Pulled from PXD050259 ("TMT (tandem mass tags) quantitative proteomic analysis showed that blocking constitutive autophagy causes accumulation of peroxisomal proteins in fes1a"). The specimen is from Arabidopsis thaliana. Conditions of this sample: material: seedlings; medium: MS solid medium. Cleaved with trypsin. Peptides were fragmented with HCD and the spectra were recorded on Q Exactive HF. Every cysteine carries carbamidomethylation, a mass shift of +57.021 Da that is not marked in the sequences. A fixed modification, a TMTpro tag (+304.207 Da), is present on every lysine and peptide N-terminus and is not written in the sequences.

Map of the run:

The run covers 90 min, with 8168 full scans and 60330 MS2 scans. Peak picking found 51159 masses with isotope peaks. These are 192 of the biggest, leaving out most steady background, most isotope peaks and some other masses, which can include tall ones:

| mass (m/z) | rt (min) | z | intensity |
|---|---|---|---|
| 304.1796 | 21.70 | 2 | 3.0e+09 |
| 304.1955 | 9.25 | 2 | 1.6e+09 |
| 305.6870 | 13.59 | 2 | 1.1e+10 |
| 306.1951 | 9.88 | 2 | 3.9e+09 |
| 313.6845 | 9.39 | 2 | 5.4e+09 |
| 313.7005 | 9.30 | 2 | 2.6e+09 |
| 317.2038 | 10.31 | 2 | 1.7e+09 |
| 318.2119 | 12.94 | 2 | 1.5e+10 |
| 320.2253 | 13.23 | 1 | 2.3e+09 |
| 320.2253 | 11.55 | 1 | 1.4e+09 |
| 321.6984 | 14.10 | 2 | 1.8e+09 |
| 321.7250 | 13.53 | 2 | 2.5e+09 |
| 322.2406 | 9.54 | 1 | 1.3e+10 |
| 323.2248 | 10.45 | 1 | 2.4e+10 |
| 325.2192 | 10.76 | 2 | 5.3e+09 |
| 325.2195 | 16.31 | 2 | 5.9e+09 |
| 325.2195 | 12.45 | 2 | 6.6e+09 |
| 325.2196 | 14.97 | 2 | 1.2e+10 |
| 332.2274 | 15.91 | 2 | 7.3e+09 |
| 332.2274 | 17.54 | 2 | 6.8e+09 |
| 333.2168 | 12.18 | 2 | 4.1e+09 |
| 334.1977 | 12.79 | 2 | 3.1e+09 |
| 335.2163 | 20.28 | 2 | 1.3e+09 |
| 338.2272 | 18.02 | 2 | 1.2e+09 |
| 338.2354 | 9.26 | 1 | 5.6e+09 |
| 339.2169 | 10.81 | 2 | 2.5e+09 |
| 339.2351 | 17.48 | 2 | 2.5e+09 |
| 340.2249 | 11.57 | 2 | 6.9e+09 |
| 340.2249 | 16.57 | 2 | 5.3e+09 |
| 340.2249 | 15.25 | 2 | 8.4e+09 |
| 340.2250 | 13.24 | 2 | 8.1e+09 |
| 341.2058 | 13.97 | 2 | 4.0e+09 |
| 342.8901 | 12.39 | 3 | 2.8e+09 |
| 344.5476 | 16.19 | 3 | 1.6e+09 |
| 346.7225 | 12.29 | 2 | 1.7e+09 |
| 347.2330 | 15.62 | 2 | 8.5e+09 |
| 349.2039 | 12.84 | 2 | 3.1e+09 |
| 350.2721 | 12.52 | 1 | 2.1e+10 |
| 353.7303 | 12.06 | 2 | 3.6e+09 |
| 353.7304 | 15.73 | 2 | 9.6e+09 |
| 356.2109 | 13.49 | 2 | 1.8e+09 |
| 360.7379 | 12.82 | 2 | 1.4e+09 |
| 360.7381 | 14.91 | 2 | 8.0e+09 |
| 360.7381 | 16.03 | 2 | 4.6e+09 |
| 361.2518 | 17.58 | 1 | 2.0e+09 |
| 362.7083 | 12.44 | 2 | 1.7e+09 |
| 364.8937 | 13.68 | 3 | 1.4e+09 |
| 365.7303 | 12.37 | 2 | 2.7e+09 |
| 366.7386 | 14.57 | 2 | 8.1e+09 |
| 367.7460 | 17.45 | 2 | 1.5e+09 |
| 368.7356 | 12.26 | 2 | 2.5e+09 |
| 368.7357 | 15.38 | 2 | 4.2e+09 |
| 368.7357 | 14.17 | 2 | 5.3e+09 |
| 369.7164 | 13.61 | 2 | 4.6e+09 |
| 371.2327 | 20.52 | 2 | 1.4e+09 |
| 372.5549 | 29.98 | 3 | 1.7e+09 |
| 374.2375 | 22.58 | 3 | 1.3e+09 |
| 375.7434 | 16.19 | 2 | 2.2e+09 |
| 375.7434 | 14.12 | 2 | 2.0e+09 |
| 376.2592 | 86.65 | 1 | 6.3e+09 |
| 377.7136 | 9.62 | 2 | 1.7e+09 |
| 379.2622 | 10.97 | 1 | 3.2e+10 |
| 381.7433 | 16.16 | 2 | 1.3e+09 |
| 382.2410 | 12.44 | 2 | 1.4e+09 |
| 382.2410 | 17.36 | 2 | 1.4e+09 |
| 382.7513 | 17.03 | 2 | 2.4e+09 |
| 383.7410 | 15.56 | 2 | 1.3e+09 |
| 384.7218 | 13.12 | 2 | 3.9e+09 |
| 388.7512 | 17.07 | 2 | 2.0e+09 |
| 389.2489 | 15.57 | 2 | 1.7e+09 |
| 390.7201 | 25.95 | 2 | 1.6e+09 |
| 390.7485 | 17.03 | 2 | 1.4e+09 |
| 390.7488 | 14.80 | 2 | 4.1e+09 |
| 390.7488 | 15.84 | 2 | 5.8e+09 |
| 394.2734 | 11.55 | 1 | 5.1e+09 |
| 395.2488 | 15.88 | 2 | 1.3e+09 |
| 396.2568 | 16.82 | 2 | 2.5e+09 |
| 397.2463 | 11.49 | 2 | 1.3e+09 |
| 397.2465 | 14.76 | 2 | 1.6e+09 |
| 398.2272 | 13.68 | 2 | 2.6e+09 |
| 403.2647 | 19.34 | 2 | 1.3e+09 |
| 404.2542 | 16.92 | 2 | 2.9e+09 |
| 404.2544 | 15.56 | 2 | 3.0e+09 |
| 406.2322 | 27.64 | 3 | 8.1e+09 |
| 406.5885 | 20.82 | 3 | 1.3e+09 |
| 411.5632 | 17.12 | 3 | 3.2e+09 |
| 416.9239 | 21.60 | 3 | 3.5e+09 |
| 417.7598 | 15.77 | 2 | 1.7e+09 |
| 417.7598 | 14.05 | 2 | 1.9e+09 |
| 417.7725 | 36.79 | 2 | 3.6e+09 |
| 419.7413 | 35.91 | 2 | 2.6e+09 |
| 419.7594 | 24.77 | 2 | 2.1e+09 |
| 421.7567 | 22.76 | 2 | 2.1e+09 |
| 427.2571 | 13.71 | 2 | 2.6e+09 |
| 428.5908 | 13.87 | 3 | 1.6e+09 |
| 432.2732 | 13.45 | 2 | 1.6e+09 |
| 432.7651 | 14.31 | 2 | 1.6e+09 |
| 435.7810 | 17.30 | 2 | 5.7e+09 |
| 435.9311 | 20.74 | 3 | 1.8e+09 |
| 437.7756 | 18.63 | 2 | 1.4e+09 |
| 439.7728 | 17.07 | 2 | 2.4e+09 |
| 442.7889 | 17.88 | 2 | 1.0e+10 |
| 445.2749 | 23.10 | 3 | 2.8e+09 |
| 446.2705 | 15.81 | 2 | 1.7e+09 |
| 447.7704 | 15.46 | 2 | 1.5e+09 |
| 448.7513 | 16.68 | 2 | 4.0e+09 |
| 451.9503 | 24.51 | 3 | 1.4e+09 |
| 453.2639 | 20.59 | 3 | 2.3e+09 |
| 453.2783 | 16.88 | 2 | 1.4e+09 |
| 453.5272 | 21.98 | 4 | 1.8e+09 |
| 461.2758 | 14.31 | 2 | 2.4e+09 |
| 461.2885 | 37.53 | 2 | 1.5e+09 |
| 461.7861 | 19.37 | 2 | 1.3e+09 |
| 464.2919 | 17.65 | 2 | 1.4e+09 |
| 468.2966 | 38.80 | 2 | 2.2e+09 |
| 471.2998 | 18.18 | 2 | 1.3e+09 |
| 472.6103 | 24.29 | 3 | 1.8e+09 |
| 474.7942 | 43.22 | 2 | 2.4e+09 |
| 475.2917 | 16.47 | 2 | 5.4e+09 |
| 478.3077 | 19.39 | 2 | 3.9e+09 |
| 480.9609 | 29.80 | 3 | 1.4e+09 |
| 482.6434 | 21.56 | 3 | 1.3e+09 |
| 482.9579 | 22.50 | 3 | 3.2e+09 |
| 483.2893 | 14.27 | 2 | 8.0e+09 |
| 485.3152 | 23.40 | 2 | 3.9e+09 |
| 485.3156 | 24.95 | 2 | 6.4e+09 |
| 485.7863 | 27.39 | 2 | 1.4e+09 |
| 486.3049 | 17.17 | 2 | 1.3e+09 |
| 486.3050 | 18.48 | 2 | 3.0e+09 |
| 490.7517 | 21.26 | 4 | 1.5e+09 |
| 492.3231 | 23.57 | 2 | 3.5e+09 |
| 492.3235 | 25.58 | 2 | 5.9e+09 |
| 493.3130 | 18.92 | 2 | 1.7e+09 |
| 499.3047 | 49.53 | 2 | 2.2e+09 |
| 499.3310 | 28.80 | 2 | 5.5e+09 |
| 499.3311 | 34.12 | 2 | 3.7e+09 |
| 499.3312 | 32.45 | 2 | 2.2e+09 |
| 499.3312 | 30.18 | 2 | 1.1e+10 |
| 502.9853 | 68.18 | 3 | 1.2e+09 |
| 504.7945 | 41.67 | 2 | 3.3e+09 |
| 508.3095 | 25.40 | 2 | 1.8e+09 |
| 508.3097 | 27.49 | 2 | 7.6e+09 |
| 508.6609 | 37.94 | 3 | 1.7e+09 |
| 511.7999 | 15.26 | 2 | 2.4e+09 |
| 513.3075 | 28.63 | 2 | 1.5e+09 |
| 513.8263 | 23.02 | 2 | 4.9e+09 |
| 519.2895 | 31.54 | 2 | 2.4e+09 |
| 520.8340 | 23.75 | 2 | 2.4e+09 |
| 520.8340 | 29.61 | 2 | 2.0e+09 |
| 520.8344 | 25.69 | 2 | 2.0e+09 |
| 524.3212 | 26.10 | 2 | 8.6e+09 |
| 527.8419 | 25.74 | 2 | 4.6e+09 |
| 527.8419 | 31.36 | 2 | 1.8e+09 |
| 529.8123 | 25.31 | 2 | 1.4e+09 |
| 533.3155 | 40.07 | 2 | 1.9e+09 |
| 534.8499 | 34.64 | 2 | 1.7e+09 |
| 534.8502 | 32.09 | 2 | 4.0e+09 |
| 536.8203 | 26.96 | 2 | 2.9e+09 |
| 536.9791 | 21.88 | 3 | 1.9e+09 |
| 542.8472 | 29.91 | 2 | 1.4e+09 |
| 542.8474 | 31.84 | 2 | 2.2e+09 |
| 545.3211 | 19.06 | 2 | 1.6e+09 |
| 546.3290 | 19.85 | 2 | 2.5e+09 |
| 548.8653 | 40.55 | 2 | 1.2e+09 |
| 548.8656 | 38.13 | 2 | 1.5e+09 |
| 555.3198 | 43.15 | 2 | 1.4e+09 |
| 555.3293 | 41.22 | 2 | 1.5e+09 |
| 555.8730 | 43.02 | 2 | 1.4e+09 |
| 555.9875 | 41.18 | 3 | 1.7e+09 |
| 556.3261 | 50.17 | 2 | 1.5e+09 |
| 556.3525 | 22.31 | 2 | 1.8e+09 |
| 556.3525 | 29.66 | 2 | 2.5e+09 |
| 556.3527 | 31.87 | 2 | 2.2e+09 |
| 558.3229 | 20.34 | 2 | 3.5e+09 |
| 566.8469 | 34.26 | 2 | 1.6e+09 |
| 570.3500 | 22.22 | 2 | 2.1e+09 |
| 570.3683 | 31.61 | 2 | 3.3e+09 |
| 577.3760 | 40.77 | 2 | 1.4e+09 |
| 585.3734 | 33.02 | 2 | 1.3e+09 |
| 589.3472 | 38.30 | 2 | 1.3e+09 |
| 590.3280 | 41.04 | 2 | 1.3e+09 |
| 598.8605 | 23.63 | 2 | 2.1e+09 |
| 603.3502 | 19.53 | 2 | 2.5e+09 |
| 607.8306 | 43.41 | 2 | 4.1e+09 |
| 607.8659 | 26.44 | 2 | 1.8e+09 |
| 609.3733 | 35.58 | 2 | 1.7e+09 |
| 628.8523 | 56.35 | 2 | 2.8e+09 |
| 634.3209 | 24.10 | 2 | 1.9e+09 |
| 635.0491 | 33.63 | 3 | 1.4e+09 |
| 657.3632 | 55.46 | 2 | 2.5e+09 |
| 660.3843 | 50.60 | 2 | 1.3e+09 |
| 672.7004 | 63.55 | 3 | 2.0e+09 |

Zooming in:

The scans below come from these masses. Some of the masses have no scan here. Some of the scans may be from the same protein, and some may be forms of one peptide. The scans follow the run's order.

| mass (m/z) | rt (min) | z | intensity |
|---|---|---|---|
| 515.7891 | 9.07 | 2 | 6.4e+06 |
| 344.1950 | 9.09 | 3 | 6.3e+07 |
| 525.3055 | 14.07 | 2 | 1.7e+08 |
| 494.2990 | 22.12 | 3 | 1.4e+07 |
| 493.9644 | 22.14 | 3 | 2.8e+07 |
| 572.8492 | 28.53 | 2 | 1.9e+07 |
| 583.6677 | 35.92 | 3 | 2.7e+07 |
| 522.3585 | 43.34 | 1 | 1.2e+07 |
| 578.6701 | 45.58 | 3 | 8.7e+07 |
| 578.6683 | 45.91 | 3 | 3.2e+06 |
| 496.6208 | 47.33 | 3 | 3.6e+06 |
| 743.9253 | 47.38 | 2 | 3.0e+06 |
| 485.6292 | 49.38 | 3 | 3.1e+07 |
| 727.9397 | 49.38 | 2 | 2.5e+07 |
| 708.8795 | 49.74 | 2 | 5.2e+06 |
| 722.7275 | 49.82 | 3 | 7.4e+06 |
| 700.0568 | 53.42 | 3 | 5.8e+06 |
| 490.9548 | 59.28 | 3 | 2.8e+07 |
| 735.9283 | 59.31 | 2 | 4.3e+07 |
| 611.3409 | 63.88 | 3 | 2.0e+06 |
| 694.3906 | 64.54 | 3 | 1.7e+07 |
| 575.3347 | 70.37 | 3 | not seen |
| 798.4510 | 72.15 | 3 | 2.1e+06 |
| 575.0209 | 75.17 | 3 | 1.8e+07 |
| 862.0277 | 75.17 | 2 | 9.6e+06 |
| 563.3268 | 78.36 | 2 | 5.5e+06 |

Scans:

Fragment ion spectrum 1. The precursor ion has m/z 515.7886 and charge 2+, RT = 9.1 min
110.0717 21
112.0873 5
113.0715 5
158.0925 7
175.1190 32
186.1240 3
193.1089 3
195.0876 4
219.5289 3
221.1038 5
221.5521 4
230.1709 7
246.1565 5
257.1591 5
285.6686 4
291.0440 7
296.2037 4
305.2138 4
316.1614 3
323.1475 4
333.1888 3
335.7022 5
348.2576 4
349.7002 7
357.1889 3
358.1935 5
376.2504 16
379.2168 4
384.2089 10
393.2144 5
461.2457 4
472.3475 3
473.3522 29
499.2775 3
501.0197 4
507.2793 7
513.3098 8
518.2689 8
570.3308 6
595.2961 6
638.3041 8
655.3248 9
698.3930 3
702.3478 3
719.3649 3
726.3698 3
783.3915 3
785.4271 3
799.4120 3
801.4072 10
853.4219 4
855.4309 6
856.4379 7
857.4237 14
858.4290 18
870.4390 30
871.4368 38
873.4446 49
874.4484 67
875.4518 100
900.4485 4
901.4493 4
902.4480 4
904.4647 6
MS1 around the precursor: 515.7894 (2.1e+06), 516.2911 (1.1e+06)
Candidate: AHGQSAR (confident)
From: T-complex protein 1 subunit alpha (CCT1, P28769)
Labelled peaks:
- 110.0717: immonium H
- 112.0873: immonium R-NH3
- 158.0925: y1-NH3
- 175.1190: y1
- 246.1565: y2
- 305.2138: whole tag
- 316.1614: y3-NH3
- 323.1475: HGQ internal
- 333.1888: y3
- 348.2576: a1
- 349.7002: b4++
- 376.2504: b1
- 384.2089: b5-H2O++
- 393.2144: b5++
- 461.2457: y4
- 507.2793: precursor-NH3++
- 513.3098: b2
- 518.2689: y5
- 570.3308: b3
- 638.3041: y6-NH3
- 655.3248: y6
- 698.3930: b4
- 785.4271: b5

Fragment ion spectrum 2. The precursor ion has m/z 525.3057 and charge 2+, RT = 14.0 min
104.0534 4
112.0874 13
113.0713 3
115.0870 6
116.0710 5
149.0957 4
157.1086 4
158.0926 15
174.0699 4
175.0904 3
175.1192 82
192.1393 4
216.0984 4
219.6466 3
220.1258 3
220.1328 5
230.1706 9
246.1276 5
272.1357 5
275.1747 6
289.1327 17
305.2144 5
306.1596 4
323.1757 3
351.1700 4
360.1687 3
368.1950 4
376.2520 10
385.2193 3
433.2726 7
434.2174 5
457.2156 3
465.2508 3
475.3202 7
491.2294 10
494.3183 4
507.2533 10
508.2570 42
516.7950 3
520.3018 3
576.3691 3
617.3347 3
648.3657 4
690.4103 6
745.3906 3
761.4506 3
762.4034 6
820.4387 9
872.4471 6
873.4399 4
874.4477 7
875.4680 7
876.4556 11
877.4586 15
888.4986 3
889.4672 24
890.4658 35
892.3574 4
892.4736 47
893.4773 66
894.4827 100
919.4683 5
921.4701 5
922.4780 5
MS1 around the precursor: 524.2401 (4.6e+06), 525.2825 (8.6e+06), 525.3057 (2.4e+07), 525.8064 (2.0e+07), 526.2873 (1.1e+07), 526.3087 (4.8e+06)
Candidate: AVTNANR (confident)
From: 2-oxoglutarate (2OG) and Fe(II)-dependent oxygenase superfamily protein (DL4195C, F4JLS2)
Labelled peaks:
- 112.0874: immonium R-NH3
- 157.1086: y1-H2O
- 158.0926: y1-NH3
- 175.1192: y1
- 272.1357: y2-NH3
- 305.2144: whole tag
- 376.2520: b1
- 457.2156: y4-NH3
- 475.3202: b2
- 516.7950: precursor-NH3++
- 576.3691: b3
- 690.4103: b4
- 761.4506: b5

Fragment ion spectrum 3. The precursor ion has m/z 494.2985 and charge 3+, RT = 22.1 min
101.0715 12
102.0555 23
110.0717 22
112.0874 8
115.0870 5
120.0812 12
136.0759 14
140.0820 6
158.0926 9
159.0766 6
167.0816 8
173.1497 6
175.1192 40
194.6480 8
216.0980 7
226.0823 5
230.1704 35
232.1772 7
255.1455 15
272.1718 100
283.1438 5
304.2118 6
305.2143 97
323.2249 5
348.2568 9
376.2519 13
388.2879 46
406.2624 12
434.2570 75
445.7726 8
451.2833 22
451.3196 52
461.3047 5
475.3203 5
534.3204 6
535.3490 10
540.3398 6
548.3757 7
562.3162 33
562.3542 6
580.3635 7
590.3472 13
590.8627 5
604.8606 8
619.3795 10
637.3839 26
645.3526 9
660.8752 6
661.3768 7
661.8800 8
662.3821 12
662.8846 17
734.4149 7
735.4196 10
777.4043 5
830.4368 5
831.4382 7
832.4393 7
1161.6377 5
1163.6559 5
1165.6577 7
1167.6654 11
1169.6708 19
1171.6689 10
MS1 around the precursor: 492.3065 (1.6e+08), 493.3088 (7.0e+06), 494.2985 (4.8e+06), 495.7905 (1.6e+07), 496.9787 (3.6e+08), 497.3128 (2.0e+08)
Candidate: AVDKGEPR with an M+1 precursor (confident)
From: ERAD-associated E3 ubiquitin-protein ligase component HRD3A (HRD3A, Q9LM25)
Labelled peaks:
- 102.0555: immonium E
- 112.0874: immonium R-NH3
- 158.0926: y1-NH3
- 175.1192: y1
- 255.1455: y2-NH3
- 272.1718: y2
- 305.2143: whole tag
- 348.2568: a1
- 376.2519: b1
- 445.7726: y5++
- 475.3203: b2
- 540.3398: b5++
- 562.3542: a3
- 590.3472: b3
- 604.8606: b6++

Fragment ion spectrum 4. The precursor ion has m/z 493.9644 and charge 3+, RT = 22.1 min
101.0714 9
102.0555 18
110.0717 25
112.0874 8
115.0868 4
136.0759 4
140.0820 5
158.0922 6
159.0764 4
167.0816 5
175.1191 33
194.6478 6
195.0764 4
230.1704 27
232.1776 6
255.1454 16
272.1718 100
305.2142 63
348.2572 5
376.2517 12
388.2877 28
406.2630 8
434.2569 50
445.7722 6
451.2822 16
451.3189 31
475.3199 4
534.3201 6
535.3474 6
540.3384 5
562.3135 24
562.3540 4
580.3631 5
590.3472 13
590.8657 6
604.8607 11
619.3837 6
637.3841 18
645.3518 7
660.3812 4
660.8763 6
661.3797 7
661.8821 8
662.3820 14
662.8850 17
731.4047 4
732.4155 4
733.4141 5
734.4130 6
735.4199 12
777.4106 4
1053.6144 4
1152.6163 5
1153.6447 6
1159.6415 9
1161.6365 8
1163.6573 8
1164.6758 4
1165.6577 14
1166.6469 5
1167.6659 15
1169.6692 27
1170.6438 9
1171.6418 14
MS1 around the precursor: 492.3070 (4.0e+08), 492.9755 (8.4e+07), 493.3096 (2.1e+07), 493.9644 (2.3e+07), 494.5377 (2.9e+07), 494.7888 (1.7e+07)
Candidate: AVDKGEPR (confident)
From: ERAD-associated E3 ubiquitin-protein ligase component HRD3A (HRD3A, Q9LM25)
Labelled peaks:
- 102.0555: immonium E
- 112.0874: immonium R-NH3
- 158.0922: y1-NH3
- 175.1191: y1
- 255.1454: y2-NH3
- 272.1718: y2
- 305.2142: whole tag
- 348.2572: a1
- 376.2517: b1
- 445.7722: y5++
- 475.3199: b2
- 540.3384: b5++
- 562.3540: a3
- 590.3472: b3
- 604.8607: b6++

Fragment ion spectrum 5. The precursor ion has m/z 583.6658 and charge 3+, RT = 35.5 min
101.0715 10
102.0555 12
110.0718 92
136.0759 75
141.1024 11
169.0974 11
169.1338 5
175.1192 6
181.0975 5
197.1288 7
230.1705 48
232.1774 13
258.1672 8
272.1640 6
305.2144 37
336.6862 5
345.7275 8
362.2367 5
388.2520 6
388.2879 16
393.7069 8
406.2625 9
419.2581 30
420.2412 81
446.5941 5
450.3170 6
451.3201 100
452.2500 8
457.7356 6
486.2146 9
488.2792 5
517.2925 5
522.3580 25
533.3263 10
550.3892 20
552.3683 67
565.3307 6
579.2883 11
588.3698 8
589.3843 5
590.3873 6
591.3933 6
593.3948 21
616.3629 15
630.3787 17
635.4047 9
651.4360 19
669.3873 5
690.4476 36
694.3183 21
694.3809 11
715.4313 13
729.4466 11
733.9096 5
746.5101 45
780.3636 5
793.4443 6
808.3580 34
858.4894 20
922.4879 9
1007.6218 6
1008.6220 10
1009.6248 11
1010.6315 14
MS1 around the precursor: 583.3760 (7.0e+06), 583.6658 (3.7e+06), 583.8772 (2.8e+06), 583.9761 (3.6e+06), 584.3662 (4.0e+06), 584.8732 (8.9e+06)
Candidate: M(+15.99)LEVEHPAAK (confident)
From: T-complex protein 1 subunit alpha (CCT1, P28769)
Labelled peaks:
- 102.0555: immonium E
- 110.0718: immonium H
- 305.2144: whole tag
- 345.7275: y4++
- 451.3201: y1
- 452.2500: b1
- 522.3580: y2
- 565.3307: b2
- 593.3948: y3
- 630.3787: b3-CH4SO
- 690.4476: y4
- 694.3809: b3
- 729.4466: b4-CH4SO
- 793.4443: b4
- 858.4894: b5-CH4SO
- 922.4879: b5

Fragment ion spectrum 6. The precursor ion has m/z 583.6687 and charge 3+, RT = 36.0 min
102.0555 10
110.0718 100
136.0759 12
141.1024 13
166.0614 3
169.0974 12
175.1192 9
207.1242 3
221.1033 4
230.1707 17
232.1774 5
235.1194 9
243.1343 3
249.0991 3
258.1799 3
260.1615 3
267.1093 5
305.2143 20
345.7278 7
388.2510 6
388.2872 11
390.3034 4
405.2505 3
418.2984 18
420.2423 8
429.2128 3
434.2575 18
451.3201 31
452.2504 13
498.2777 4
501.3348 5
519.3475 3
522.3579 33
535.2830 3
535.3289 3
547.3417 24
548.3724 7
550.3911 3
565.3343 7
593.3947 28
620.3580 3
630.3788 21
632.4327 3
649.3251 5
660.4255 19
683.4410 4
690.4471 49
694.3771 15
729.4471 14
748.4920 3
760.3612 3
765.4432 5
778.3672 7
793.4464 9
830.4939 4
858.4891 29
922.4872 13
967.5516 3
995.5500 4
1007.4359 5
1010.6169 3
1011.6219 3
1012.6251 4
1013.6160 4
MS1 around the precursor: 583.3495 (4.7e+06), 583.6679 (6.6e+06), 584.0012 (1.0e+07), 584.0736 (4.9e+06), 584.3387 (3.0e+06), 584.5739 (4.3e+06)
The same precursor as scan 5. Shared peaks include scan 5's b3, b4, b5, y1, y2, y3, y4 and y4++.
Candidate: M(+15.99)LEVEHPAAK (confident)
From: T-complex protein 1 subunit alpha (CCT1, P28769)
Labelled peaks:
- 102.0555: immonium E
- 110.0718: immonium H
- 141.1024: PA-CO internal
- 169.0974: PA internal
- 207.1242: HP-CO internal
- 235.1194: HP internal
- 243.1343: LE internal
- 249.0991: EH-H2O internal
- 267.1093: EH internal
- 305.2143: whole tag
- 345.7278: y4++
- 451.3201: y1
- 452.2504: b1
- 501.3348: b2-CH4SO
- 522.3579: y2
- 565.3343: b2
- 593.3947: y3
- 630.3788: b3-CH4SO
- 690.4471: y4
- 694.3771: b3
- 729.4471: b4-CH4SO
- 793.4464: b4
- 858.4891: b5-CH4SO
- 922.4872: b5
- 995.5500: b6-CH4SO

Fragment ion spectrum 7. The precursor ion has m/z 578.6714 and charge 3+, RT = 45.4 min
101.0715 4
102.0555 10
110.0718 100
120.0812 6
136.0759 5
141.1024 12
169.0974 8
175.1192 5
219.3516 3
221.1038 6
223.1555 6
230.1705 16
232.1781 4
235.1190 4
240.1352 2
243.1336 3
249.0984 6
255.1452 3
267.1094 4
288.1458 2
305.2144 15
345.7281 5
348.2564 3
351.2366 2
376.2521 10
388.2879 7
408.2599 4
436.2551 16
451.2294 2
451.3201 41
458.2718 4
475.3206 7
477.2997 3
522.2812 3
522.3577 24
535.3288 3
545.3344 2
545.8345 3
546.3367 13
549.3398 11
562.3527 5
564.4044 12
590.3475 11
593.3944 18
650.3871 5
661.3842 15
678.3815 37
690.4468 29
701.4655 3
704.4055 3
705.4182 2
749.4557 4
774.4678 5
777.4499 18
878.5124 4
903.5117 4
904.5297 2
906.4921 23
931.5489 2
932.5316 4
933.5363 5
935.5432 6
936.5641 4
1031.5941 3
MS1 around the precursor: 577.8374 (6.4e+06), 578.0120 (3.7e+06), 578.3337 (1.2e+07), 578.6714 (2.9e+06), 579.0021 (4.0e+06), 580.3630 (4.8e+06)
Candidate: MLEVEHPAAK with an M+1 precursor (confident)
From: T-complex protein 1 subunit alpha (CCT1, P28769)
Labelled peaks:
- 102.0555: immonium E
- 110.0718: immonium H
- 141.1024: PA-CO internal
- 169.0974: PA internal
- 235.1190: HP internal
- 240.1352: PAA internal
- 243.1336: LE internal
- 249.0984: EH-H2O internal
- 267.1094: EH internal
- 305.2144: whole tag
- 345.7281: y4++
- 408.2599: a1
- 436.2551: b1
- 451.3201: y1
- 522.2812: b6++
- 522.3577: y2
- 549.3398: b2
- 593.3944: y3
- 650.3871: a3
- 678.3815: b3
- 690.4468: y4
- 749.4557: a4
- 777.4499: b4
- 906.4921: b5

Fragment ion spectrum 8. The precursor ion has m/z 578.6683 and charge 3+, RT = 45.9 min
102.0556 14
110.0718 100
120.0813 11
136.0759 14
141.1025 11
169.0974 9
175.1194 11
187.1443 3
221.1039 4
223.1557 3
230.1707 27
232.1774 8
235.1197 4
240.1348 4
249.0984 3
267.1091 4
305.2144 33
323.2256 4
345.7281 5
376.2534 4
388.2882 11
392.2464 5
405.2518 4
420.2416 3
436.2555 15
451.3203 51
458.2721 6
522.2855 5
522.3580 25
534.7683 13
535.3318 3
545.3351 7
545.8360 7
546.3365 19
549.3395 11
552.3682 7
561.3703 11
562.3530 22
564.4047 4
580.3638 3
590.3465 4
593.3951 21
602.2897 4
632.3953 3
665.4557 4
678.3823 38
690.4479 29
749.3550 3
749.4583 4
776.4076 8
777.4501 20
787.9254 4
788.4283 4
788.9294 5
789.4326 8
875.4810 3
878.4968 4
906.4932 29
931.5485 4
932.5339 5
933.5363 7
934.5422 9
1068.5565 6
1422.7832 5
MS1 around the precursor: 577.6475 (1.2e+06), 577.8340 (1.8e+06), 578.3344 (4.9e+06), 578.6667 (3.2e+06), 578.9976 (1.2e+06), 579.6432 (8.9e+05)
Candidate: MLEVEHPAAK with an M+1 precursor (confident)
From: T-complex protein 1 subunit alpha (CCT1, P28769)
Labelled peaks:
- 102.0556: immonium E
- 110.0718: immonium H
- 141.1025: PA-CO internal
- 169.0974: PA internal
- 235.1197: HP internal
- 240.1348: PAA internal
- 249.0984: EH-H2O internal
- 267.1091: EH internal
- 305.2144: whole tag
- 345.7281: y4++
- 436.2555: b1
- 451.3203: y1
- 522.2855: b6++
- 522.3580: y2
- 549.3395: b2
- 593.3951: y3
- 678.3823: b3
- 690.4479: y4
- 749.4583: a4
- 777.4501: b4
- 878.4968: a5
- 906.4932: b5

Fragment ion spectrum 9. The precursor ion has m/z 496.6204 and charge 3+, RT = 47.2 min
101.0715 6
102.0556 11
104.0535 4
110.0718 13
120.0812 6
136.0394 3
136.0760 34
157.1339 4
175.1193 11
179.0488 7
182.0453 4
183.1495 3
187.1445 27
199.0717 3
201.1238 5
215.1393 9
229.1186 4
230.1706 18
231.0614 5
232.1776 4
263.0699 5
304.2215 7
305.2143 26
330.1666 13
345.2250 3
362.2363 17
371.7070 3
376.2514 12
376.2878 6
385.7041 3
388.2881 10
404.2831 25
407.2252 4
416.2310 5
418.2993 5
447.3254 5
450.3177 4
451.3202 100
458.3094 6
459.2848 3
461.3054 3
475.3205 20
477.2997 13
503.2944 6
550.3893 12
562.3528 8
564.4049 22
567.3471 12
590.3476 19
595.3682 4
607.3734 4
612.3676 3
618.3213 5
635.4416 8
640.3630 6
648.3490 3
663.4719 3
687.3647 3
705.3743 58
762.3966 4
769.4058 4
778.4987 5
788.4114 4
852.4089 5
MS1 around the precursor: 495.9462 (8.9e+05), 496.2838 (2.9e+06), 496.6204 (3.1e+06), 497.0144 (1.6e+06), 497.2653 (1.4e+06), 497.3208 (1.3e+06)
Candidate: GIDDM(+15.99)ALK with an M+1 precursor (confident)
From: T-complex protein 1 subunit alpha (CCT1, P28769)
Labelled peaks:
- 104.0535: immonium M
- 305.2143: whole tag
- 362.2363: b1
- 447.3254: a2
- 451.3202: y1
- 475.3205: b2
- 562.3528: a3
- 564.4049: y2
- 590.3476: b3
- 635.4416: y3
- 687.3647: b4-H2O
- 705.3743: b4
- 788.4114: b5-CH4SO
- 852.4089: b5

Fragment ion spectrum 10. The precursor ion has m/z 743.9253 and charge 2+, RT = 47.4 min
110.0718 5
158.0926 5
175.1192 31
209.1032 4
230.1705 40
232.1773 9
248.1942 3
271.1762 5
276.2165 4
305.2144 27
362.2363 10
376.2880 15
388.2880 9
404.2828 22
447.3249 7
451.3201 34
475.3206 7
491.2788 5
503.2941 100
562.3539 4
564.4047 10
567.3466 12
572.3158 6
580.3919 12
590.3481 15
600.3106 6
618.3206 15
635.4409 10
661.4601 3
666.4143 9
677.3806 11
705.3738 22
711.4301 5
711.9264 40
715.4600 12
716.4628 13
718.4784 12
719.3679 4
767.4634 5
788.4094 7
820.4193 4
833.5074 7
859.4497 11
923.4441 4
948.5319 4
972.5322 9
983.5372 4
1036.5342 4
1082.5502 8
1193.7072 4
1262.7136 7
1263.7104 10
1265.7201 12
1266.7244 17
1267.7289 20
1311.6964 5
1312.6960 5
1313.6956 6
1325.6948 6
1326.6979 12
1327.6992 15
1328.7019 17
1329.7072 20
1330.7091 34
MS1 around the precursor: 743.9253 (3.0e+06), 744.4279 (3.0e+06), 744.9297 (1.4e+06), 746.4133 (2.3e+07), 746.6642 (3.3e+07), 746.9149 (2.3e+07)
Candidate: GIDDM(+15.99)ALK (confident)
From: T-complex protein 1 subunit alpha (CCT1, P28769)
Labelled peaks:
- 305.2144: whole tag
- 362.2363: b1
- 447.3249: a2
- 451.3201: y1
- 475.3206: b2
- 562.3539: a3
- 564.4047: y2
- 590.3481: b3
- 635.4409: y3
- 677.3806: a4
- 705.3738: b4
- 711.9264: precursor-CH4SO++
- 718.4784: y4-CH4SO
- 788.4094: b5-CH4SO
- 833.5074: y5-CH4SO
- 859.4497: b6-CH4SO
- 923.4441: b6
- 948.5319: y6-CH4SO
- 972.5322: b7-CH4SO
- 1036.5342: b7

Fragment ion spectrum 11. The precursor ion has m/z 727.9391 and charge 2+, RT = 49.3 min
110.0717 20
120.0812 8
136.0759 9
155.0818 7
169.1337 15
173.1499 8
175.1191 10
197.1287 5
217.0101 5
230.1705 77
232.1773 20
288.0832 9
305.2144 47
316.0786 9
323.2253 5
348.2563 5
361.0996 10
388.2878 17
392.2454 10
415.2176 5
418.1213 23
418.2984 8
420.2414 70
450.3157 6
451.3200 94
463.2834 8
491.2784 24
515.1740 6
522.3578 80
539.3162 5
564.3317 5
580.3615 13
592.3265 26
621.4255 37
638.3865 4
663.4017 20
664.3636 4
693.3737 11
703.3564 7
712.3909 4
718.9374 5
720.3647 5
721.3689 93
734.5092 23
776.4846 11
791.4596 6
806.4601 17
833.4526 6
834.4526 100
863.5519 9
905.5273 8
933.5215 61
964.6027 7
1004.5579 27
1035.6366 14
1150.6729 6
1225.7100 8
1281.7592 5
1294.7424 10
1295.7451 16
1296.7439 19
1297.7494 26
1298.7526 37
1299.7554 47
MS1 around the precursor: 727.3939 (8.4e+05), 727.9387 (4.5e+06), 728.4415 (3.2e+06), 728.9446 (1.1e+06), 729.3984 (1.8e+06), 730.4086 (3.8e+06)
Candidate: DATELVAK (confident)
From: T-complex protein 1 subunit alpha (CCT1, P28769)
Labelled peaks:
- 305.2144: whole tag
- 392.2454: a1
- 415.2176: ATEL internal
- 420.2414: b1
- 451.3200: y1
- 463.2834: a2
- 491.2784: b2
- 522.3578: y2
- 564.3317: a3
- 592.3265: b3
- 621.4255: y3
- 693.3737: a4
- 703.3564: b4-H2O
- 718.9374: precursor-H2O++
- 721.3689: b4
- 734.5092: y4
- 806.4601: a5
- 834.4526: b5
- 863.5519: y5
- 905.5273: a6
- 933.5215: b6
- 964.6027: y6
- 1004.5579: b7
- 1035.6366: y7

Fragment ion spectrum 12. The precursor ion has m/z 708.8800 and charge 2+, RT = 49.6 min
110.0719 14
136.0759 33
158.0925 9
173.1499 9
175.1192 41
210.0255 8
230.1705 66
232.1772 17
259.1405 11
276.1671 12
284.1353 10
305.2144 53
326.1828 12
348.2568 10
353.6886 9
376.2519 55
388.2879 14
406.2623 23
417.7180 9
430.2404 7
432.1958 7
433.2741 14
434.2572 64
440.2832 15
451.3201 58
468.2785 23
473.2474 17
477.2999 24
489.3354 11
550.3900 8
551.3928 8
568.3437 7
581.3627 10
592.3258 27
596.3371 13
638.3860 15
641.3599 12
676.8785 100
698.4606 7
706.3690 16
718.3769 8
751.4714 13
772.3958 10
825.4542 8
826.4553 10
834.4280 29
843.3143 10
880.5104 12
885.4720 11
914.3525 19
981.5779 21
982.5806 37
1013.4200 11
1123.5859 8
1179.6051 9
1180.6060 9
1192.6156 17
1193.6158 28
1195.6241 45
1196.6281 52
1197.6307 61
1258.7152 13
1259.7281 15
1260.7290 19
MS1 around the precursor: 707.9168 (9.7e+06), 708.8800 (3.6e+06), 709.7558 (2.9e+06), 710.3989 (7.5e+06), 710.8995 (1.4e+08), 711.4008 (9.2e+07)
Candidate: YLGLENM(+15.99)TR (fairly confident)
From: AP-2 complex subunit alpha-1 (ALPHA-ADR, Q8LPL6) (or a close relative)
Labelled peaks:
- 136.0759: immonium Y
- 158.0925: y1-NH3
- 175.1192: y1
- 259.1405: y2-NH3
- 276.1671: y2
- 305.2144: whole tag
- 440.2832: a1
- 468.2785: b1
- 473.2474: y4-CH4SO
- 581.3627: b2
- 638.3860: b3
- 676.8785: precursor-CH4SO++
- 751.4714: b4
- 772.3958: y7-CH4SO
- 880.5104: b5
- 1123.5859: b7-H2O

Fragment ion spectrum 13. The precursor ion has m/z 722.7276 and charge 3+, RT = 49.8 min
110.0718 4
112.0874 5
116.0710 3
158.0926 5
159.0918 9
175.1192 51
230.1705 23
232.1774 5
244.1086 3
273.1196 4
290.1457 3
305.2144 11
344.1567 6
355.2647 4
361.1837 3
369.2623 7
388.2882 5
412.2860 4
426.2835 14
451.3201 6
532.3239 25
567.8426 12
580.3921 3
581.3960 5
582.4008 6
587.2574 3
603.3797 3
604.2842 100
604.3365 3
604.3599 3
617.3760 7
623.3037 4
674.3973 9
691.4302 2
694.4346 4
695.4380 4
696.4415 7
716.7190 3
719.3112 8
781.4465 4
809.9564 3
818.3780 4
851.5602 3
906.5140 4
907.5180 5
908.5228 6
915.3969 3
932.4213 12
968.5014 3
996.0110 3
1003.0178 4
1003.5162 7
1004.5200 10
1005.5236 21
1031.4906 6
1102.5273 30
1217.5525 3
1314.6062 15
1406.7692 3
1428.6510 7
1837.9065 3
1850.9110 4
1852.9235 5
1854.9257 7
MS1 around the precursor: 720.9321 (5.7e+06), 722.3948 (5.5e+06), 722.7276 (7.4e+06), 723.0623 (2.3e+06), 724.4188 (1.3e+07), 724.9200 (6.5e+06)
Candidate: KNPDAVNVDGWADR with an M+1 precursor (confident)
From: AP-2 complex subunit alpha-1 (ALPHA-ADR, Q8LPL6) (or a close relative)
Labelled peaks:
- 112.0874: immonium R-NH3
- 158.0926: y1-NH3
- 159.0918: immonium W
- 175.1192: y1
- 244.1086: GW internal
- 273.1196: y2-NH3
- 290.1457: y2
- 305.2144: whole tag
- 344.1567: y3-NH3
- 361.1837: y3
- 369.2623: b1++
- 426.2835: b2++
- 532.3239: b4++
- 567.8426: b5++
- 587.2574: y5-NH3
- 604.2842: y5
- 617.3760: b6++
- 674.3973: b7++
- 716.7190: precursor-NH3+++
- 719.3112: y6
- 781.4465: b9++
- 809.9564: b10++
- 818.3780: y7
- 851.5602: b2
- 915.3969: y8-NH3
- 932.4213: y8
- 1031.4906: y9
- 1102.5273: y10
- 1217.5525: y11
- 1314.6062: y12
- 1428.6510: y13

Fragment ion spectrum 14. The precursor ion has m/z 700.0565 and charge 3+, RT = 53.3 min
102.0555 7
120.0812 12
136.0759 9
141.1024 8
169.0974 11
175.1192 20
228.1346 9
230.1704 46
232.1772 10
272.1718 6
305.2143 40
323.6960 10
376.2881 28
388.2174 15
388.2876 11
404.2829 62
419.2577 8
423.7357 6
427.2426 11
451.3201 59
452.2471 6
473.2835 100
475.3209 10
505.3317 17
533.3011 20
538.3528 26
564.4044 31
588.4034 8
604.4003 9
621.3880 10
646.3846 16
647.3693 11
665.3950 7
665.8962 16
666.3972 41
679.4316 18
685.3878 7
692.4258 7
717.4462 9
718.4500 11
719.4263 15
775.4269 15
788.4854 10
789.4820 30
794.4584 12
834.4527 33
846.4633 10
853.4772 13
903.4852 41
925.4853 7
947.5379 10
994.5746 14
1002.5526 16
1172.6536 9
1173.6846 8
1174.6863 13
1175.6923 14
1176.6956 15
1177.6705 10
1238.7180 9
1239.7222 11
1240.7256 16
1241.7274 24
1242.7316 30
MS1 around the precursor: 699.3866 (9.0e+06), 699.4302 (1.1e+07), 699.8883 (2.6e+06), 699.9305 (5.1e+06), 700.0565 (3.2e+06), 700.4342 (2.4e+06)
Candidate: NNLEAGVIEPAM(+15.99)SK with an M+1 precursor (confident)
From: T-complex protein 1 subunit alpha (CCT1, P28769)
Labelled peaks:
- 102.0555: immonium E
- 228.1346: AGV internal
- 305.2143: whole tag
- 419.2577: b1
- 427.2426: y5++
- 451.3201: y1
- 533.3011: b2
- 538.3528: y2
- 621.3880: y3-CH4SO
- 646.3846: b3
- 685.3878: y3
- 692.4258: y4-CH4SO
- 775.4269: b4
- 789.4820: y5-CH4SO
- 846.4633: b5
- 853.4772: y5
- 903.4852: b6
- 1002.5526: b7

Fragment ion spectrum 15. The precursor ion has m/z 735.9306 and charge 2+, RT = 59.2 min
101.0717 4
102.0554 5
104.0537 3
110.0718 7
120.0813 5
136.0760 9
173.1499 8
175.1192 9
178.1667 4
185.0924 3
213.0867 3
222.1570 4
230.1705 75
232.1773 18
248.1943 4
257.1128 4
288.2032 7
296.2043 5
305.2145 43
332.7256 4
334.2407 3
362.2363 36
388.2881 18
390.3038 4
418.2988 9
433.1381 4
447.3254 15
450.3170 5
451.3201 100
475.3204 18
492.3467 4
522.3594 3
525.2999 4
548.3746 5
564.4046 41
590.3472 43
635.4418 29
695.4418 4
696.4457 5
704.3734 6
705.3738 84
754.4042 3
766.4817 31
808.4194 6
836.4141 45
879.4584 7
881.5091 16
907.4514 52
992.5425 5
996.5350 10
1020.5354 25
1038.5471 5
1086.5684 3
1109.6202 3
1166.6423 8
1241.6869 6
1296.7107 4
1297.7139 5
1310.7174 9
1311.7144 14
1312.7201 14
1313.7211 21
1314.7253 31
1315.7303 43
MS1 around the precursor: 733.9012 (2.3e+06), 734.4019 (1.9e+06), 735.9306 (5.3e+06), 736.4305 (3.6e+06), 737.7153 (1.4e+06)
Relative to scan 10, this peptide measures about 15.99 Da lighter. Shared peaks include that scan's b1, b2, b3, b4, y1, y2 and y3. Moved by the same mass: that scan's b6 to 907.4514, b7 to 1020.5354.
Candidate: GIDDMALK (confident)
From: T-complex protein 1 subunit alpha (CCT1, P28769)
Labelled peaks:
- 104.0537: immonium M
- 305.2145: whole tag
- 334.2407: a1
- 362.2363: b1
- 433.1381: DDMA internal
- 447.3254: a2
- 451.3201: y1
- 475.3204: b2
- 564.4046: y2
- 590.3472: b3
- 635.4418: y3
- 705.3738: b4
- 766.4817: y4
- 808.4194: a5
- 836.4141: b5
- 879.4584: a6
- 881.5091: y5
- 907.4514: b6
- 992.5425: a7
- 996.5350: y6
- 1020.5354: b7
- 1109.6202: y7

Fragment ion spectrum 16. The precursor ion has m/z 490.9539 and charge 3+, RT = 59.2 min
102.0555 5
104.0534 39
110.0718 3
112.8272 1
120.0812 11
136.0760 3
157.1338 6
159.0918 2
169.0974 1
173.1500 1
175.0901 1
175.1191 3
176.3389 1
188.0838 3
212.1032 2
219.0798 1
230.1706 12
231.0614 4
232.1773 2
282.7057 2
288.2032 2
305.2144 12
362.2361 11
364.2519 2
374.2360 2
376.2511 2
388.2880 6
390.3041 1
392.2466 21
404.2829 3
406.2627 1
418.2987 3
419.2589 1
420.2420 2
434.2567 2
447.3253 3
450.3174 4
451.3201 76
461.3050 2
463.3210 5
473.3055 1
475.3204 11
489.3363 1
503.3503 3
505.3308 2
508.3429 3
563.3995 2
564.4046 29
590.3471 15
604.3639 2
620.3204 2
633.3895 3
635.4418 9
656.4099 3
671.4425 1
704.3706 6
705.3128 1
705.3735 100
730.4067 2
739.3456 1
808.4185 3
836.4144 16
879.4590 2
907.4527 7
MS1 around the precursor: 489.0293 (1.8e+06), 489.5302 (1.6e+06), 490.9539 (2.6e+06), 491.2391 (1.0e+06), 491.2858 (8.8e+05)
Same neutral mass as scan 15, in a different charge state and at about the same time. Recurring here: scan 15's b2, b3, b4, b5, b6, y1, y2 and y3.
Candidate: GIDDMALK (confident)
From: T-complex protein 1 subunit alpha (CCT1, P28769)
Labelled peaks:
- 104.0534: immonium M
- 231.0614: DD internal
- 282.7057: y2++
- 305.2144: whole tag
- 362.2361: b1
- 447.3253: a2
- 451.3201: y1
- 475.3204: b2
- 564.4046: y2
- 590.3471: b3
- 635.4418: y3
- 705.3735: b4
- 808.4185: a5
- 836.4144: b5
- 879.4590: a6
- 907.4527: b6

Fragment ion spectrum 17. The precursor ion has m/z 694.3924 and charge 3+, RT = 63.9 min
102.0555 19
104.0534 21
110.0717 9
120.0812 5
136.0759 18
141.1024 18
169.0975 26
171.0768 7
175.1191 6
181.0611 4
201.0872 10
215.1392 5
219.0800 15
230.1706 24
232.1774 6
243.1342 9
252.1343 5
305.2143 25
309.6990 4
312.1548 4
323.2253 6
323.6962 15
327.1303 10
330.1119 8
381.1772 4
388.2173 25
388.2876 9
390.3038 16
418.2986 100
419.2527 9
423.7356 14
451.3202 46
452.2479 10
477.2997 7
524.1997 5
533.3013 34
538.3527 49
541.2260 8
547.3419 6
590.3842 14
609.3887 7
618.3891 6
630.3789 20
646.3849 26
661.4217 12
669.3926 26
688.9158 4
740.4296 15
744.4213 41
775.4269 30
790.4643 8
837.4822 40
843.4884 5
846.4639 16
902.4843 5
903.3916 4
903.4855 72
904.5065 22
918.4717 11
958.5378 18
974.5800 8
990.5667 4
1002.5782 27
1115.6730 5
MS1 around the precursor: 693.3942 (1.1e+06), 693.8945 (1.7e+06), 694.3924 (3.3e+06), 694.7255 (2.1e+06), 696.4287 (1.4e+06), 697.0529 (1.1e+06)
Candidate: NNLEAGVIEPAMSK (confident)
From: T-complex protein 1 subunit alpha (CCT1, P28769)
Labelled peaks:
- 102.0555: immonium E
- 104.0534: immonium M
- 305.2143: whole tag
- 419.2527: b1
- 451.3202: y1
- 533.3013: b2
- 538.3527: y2
- 618.3891: a3
- 646.3849: b3
- 669.3926: y3
- 740.4296: y4
- 775.4269: b4
- 837.4822: y5
- 846.4639: b5
- 903.4855: b6

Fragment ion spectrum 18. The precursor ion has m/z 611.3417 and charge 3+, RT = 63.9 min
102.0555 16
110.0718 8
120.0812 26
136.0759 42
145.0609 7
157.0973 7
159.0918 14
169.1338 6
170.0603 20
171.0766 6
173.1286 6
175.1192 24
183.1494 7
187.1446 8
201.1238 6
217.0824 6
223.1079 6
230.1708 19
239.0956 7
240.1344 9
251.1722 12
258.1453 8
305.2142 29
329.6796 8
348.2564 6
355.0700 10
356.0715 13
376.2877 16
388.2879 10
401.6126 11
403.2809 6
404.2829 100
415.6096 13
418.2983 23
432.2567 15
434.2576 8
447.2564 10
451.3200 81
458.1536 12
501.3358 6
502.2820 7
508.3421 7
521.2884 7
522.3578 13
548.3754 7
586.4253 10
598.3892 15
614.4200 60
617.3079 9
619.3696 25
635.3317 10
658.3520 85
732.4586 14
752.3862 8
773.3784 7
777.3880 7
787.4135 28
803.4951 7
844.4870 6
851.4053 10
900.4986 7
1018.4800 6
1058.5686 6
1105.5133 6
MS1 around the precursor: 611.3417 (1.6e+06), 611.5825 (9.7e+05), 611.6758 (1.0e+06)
Candidate: VPILSGSTDPESVAR (confident)
From: AP-2 complex subunit alpha-1 (ALPHA-ADR, Q8LPL6) (or a close relative)
Labelled peaks:
- 102.0555: immonium E
- 175.1192: y1
- 240.1344: LSG-H2O internal
- 258.1453: LSG internal
- 305.2142: whole tag
- 329.6796: y6++
- 376.2877: a1
- 404.2829: b1
- 432.2567: y4
- 501.3358: b2
- 586.4253: a3
- 614.4200: b3
- 658.3520: y6
- 773.3784: y7
- 1018.4800: y10
- 1105.5133: y11

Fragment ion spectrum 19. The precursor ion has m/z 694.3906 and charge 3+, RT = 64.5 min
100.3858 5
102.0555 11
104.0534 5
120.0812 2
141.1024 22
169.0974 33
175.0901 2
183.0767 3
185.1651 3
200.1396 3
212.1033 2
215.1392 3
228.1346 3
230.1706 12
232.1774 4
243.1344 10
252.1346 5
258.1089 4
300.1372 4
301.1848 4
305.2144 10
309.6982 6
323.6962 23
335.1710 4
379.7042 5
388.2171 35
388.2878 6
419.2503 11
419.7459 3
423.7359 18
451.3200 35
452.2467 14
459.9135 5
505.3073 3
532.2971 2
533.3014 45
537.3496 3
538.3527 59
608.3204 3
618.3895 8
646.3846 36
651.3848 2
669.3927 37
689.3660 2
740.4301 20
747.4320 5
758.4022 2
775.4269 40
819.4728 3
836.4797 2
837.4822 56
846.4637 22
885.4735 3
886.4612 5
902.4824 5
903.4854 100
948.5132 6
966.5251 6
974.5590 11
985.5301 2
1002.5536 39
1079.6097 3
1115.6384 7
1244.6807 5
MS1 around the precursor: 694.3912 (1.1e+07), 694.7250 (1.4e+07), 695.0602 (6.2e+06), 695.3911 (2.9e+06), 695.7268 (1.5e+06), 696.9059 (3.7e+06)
Same precursor as scan 17. Recurring here: that scan's b4, b5, b6, y1, y2, y3, y4 and y5.
Candidate: NNLEAGVIEPAMSK (confident)
From: T-complex protein 1 subunit alpha (CCT1, P28769)
Labelled peaks:
- 102.0555: immonium E
- 104.0534: immonium M
- 141.1024: PA-CO internal
- 169.0974: PA internal
- 200.1396: NL-CO internal
- 215.1392: LE-CO internal
- 228.1346: NL internal
- 243.1344: LE internal
- 258.1089: EAG internal
- 300.1372: PAM internal
- 305.2144: whole tag
- 451.3200: y1
- 505.3073: a2
- 533.3014: b2
- 538.3527: y2
- 618.3895: a3
- 646.3846: b3
- 651.3848: y3-H2O
- 669.3927: y3
- 740.4301: y4
- 747.4320: a4
- 758.4022: b4-NH3
- 775.4269: b4
- 819.4728: y5-H2O
- 837.4822: y5
- 846.4637: b5
- 885.4735: b6-H2O
- 886.4612: b6-NH3
- 903.4854: b6
- 948.5132: y6-H2O
- 966.5251: y6
- 974.5590: a7
- 985.5301: b7-NH3
- 1002.5536: b7
- 1079.6097: y7
- 1115.6384: b8
- 1244.6807: b9

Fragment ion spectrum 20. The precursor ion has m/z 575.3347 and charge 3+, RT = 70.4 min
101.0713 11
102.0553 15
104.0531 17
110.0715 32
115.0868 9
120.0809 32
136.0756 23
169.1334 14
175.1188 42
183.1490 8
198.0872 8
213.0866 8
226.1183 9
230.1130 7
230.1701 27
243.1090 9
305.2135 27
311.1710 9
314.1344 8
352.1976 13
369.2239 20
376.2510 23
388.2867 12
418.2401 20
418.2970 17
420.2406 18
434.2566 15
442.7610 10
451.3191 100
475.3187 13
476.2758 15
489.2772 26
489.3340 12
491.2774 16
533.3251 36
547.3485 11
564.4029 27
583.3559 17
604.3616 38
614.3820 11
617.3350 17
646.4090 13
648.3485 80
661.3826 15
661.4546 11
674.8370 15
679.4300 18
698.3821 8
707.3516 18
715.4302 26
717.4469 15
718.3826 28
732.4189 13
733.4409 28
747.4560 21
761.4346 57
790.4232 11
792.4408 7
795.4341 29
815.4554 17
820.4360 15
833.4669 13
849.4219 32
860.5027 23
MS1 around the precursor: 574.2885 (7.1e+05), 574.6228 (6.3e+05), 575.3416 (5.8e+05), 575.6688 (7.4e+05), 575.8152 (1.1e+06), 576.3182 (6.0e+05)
Candidate: LDLSPVPDTIPPR (confident)
From: AP-2 complex subunit alpha-1 (ALPHA-ADR, Q8LPL6) (or a close relative)
Labelled peaks:
- 175.1188: y1
- 305.2135: whole tag
- 352.1976: y3-NH3
- 369.2239: y3
- 418.2970: b1
- 533.3251: b2
- 583.3559: y5
- 646.4090: b3
- 698.3821: y6
- 715.4302: b4-H2O
- 733.4409: b4
- 795.4341: y7

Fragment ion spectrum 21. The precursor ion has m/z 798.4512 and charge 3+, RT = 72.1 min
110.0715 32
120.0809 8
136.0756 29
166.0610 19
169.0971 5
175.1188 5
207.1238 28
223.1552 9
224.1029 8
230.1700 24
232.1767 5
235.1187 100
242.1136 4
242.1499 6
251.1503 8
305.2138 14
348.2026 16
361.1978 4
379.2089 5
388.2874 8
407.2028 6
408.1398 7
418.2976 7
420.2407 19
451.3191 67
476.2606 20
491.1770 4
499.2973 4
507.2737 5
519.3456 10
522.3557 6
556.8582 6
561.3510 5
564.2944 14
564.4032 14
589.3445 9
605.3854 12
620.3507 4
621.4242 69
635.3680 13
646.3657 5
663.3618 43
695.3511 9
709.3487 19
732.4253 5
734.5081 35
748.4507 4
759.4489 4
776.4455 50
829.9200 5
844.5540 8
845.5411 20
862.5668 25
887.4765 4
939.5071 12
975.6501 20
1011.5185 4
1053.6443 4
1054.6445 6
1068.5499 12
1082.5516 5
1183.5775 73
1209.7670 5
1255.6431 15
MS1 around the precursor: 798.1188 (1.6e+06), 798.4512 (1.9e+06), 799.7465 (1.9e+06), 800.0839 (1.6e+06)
Candidate: DSGVLYEDPHIQIGIK with an M+1 precursor (confident)
From: AP-2 complex subunit alpha-1 (ALPHA-ADR, Q8LPL6) (or a close relative)
Labelled peaks:
- 110.0715: immonium H
- 136.0756: immonium Y
- 207.1238: PH-CO internal
- 223.1552: HI-CO internal
- 235.1187: PH internal
- 242.1499: IQ internal
- 251.1503: HI internal
- 305.2138: whole tag
- 348.2026: PHI internal
- 379.2089: HIQ internal
- 408.1398: YED internal
- 420.2407: b1
- 451.3191: y1
- 476.2606: PHIQ internal
- 507.2737: b2
- 556.8582: y7++
- 564.2944: b3
- 564.4032: y2
- 589.3445: PHIQI internal
- 605.3854: y8++
- 621.4242: y3
- 635.3680: a4
- 646.3657: PHIQIG internal
- 663.3618: b4
- 709.3487: b10++
- 734.5081: y4
- 748.4507: a5
- 776.4455: b5
- 829.9200: b12++
- 845.5411: y5-NH3
- 862.5668: y5
- 939.5071: b6
- 975.6501: y6
- 1068.5499: b7
- 1183.5775: b8
- 1209.7670: y8

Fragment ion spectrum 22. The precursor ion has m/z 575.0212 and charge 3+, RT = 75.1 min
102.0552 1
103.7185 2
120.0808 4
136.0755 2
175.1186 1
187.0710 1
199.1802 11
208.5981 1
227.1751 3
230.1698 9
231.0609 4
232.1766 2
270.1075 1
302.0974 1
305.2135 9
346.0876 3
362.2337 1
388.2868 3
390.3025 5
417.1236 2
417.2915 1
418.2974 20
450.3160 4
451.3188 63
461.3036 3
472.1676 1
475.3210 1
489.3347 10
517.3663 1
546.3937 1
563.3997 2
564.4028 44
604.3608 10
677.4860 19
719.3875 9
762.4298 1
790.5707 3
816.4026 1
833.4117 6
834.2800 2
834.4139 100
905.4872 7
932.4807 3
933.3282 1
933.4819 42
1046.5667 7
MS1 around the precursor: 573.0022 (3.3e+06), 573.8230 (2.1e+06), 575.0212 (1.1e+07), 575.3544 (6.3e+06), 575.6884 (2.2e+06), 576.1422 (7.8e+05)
Candidate: IADDDVILIK (confident)
From: T-complex protein 1 subunit alpha (CCT1, P28769)
Labelled peaks:
- 187.0710: AD internal
- 199.1802: IL-CO internal
- 227.1751: IL internal
- 231.0609: DD internal
- 302.0974: ADD internal
- 305.2135: whole tag
- 346.0876: DDD internal
- 390.3025: a1
- 417.1236: ADDD internal
- 418.2974: b1
- 451.3188: y1
- 489.3347: b2
- 546.3937: y2-H2O
- 564.4028: y2
- 604.3608: b3
- 677.4860: y3
- 719.3875: b4
- 790.5707: y4
- 816.4026: b5-H2O
- 834.4139: b5
- 905.4872: a6
- 933.4819: b6
- 1046.5667: b7

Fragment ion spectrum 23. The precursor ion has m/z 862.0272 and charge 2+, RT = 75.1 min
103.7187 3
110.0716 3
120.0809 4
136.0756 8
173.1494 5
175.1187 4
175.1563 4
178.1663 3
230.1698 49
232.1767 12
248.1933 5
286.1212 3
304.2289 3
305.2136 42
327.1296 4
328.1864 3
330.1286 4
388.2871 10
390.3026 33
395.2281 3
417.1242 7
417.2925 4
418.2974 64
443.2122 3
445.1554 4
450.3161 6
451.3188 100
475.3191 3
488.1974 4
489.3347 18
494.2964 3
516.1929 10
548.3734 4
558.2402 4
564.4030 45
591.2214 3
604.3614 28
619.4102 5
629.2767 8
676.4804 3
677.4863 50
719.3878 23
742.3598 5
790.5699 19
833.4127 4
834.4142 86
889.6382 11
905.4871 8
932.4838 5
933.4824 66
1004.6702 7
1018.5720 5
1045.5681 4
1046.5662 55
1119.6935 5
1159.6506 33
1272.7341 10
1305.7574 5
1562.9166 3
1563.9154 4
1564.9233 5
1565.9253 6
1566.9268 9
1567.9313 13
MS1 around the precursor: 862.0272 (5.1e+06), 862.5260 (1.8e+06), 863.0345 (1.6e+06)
The same neutral mass as scan 22, at another charge and at about the same time. The peaks in common include scan 22's b4, b5, b6, b7, y1, y2, y3 and y4.
Candidate: IADDDVILIK (confident)
From: T-complex protein 1 subunit alpha (CCT1, P28769)
Labelled peaks:
- 305.2136: whole tag
- 328.1864: DVI internal
- 330.1286: DDV internal
- 390.3026: a1
- 417.1242: ADDD internal
- 418.2974: b1
- 443.2122: DDVI internal
- 445.1554: DDDV internal
- 451.3188: y1
- 489.3347: b2
- 564.4030: y2
- 604.3614: b3
- 677.4863: y3
- 719.3878: b4
- 790.5699: y4
- 834.4142: b5
- 889.6382: y5
- 905.4871: a6
- 933.4824: b6
- 1004.6702: y6
- 1018.5720: a7
- 1046.5662: b7
- 1119.6935: y7
- 1159.6506: b8
- 1272.7341: b9
- 1305.7574: y9

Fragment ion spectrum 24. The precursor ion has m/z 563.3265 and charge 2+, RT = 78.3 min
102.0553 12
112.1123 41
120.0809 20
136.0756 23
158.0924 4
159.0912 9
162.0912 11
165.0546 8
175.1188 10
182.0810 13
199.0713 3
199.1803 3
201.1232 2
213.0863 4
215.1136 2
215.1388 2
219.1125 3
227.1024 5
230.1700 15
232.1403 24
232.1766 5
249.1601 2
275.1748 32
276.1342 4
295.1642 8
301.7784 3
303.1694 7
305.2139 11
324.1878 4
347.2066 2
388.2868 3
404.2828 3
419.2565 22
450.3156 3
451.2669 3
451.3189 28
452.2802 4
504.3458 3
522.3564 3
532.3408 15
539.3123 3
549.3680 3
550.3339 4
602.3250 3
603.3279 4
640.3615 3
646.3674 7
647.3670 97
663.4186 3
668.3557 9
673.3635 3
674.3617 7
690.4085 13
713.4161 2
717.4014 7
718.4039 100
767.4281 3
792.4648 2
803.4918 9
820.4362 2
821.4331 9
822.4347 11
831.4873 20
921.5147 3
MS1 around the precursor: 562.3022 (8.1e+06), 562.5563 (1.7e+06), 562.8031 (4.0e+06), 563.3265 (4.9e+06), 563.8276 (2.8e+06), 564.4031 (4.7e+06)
Candidate: NLDALLY (fairly confident)
From: 2-oxoglutarate (2OG) and Fe(II)-dependent oxygenase superfamily protein (DL4195C, F4JLS2)
Labelled peaks:
- 136.0756: immonium Y
- 182.0810: y1
- 295.1642: y2
- 305.2139: whole tag
- 419.2565: b1
- 504.3458: a2
- 532.3408: b2
- 647.3670: b3
- 690.4085: a4
- 718.4039: b4
- 803.4918: a5
- 831.4873: b5

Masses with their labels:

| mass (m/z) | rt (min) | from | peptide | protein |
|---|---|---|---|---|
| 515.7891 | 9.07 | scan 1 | AHGQSAR | CCT1 |
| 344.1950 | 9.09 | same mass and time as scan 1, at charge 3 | AHGQSAR | CCT1 |
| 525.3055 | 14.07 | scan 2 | AVTNANR | 2-oxoglutarate (2OG) and Fe(II)-dependent oxygenase superfamily protein (F4JLS2) |
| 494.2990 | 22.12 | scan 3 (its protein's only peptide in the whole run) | AVDKGEPR with an M+1 precursor | HRD3A (rests on one peptide) |
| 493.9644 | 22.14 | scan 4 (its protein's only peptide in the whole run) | AVDKGEPR | HRD3A (rests on one peptide) |
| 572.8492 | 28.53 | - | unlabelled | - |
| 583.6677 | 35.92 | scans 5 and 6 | M(+15.99)LEVEHPAAK | CCT1 |
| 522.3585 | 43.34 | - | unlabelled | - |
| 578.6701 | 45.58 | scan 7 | MLEVEHPAAK with an M+1 precursor | CCT1 |
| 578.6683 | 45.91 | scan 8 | MLEVEHPAAK with an M+1 precursor | CCT1 |
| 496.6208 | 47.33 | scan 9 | GIDDM(+15.99)ALK with an M+1 precursor | CCT1 |
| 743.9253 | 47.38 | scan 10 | GIDDM(+15.99)ALK | CCT1 |
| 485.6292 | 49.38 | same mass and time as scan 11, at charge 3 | DATELVAK | CCT1 |
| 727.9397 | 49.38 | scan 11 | DATELVAK | CCT1 |
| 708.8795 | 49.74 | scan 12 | YLGLENM(+15.99)TR | ALPHA-ADR (or a close relative) |
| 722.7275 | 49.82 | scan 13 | KNPDAVNVDGWADR with an M+1 precursor | ALPHA-ADR (or a close relative) |
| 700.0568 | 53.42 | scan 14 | NNLEAGVIEPAM(+15.99)SK with an M+1 precursor | CCT1 |
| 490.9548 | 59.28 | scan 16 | GIDDMALK | CCT1 |
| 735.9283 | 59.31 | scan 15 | GIDDMALK | CCT1 |
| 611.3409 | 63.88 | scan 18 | VPILSGSTDPESVAR | ALPHA-ADR (or a close relative) |
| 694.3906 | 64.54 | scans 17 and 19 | NNLEAGVIEPAMSK | CCT1 |
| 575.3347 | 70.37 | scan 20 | LDLSPVPDTIPPR | ALPHA-ADR (or a close relative) |
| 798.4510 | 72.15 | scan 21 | DSGVLYEDPHIQIGIK with an M+1 precursor | ALPHA-ADR (or a close relative) |
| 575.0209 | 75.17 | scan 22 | IADDDVILIK | CCT1 |
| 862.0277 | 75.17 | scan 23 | IADDDVILIK | CCT1 |
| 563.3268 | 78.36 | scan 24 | NLDALLY | 2-oxoglutarate (2OG) and Fe(II)-dependent oxygenase superfamily protein (F4JLS2) |

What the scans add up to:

- Scans 1, 5, 6, 7, 8, 9, 10, 11, 14, 15, 16, 17, 19, 22 and 23: 6 peptides of T-complex protein 1 subunit alpha (CCT1, P28769). These scans cover residues 67-76, 203-209, 294-301, 359-368, 462-469 and 500-513 of its 545 residues.
- Scans 2 and 24: 2 peptides of 2-oxoglutarate (2OG) and Fe(II)-dependent oxygenase superfamily protein (DL4195C, F4JLS2). These scans cover residues 302-308 and 358-364 of its 364 residues.
- Scans 12, 13, 18, 20 and 21: 5 peptides of AP-2 complex subunit alpha-1 (ALPHA-ADR, Q8LPL6). These scans cover residues 172-185, 337-345, 646-660, 747-762 and 799-811 of its 1012 residues. Each could also come from a close relative.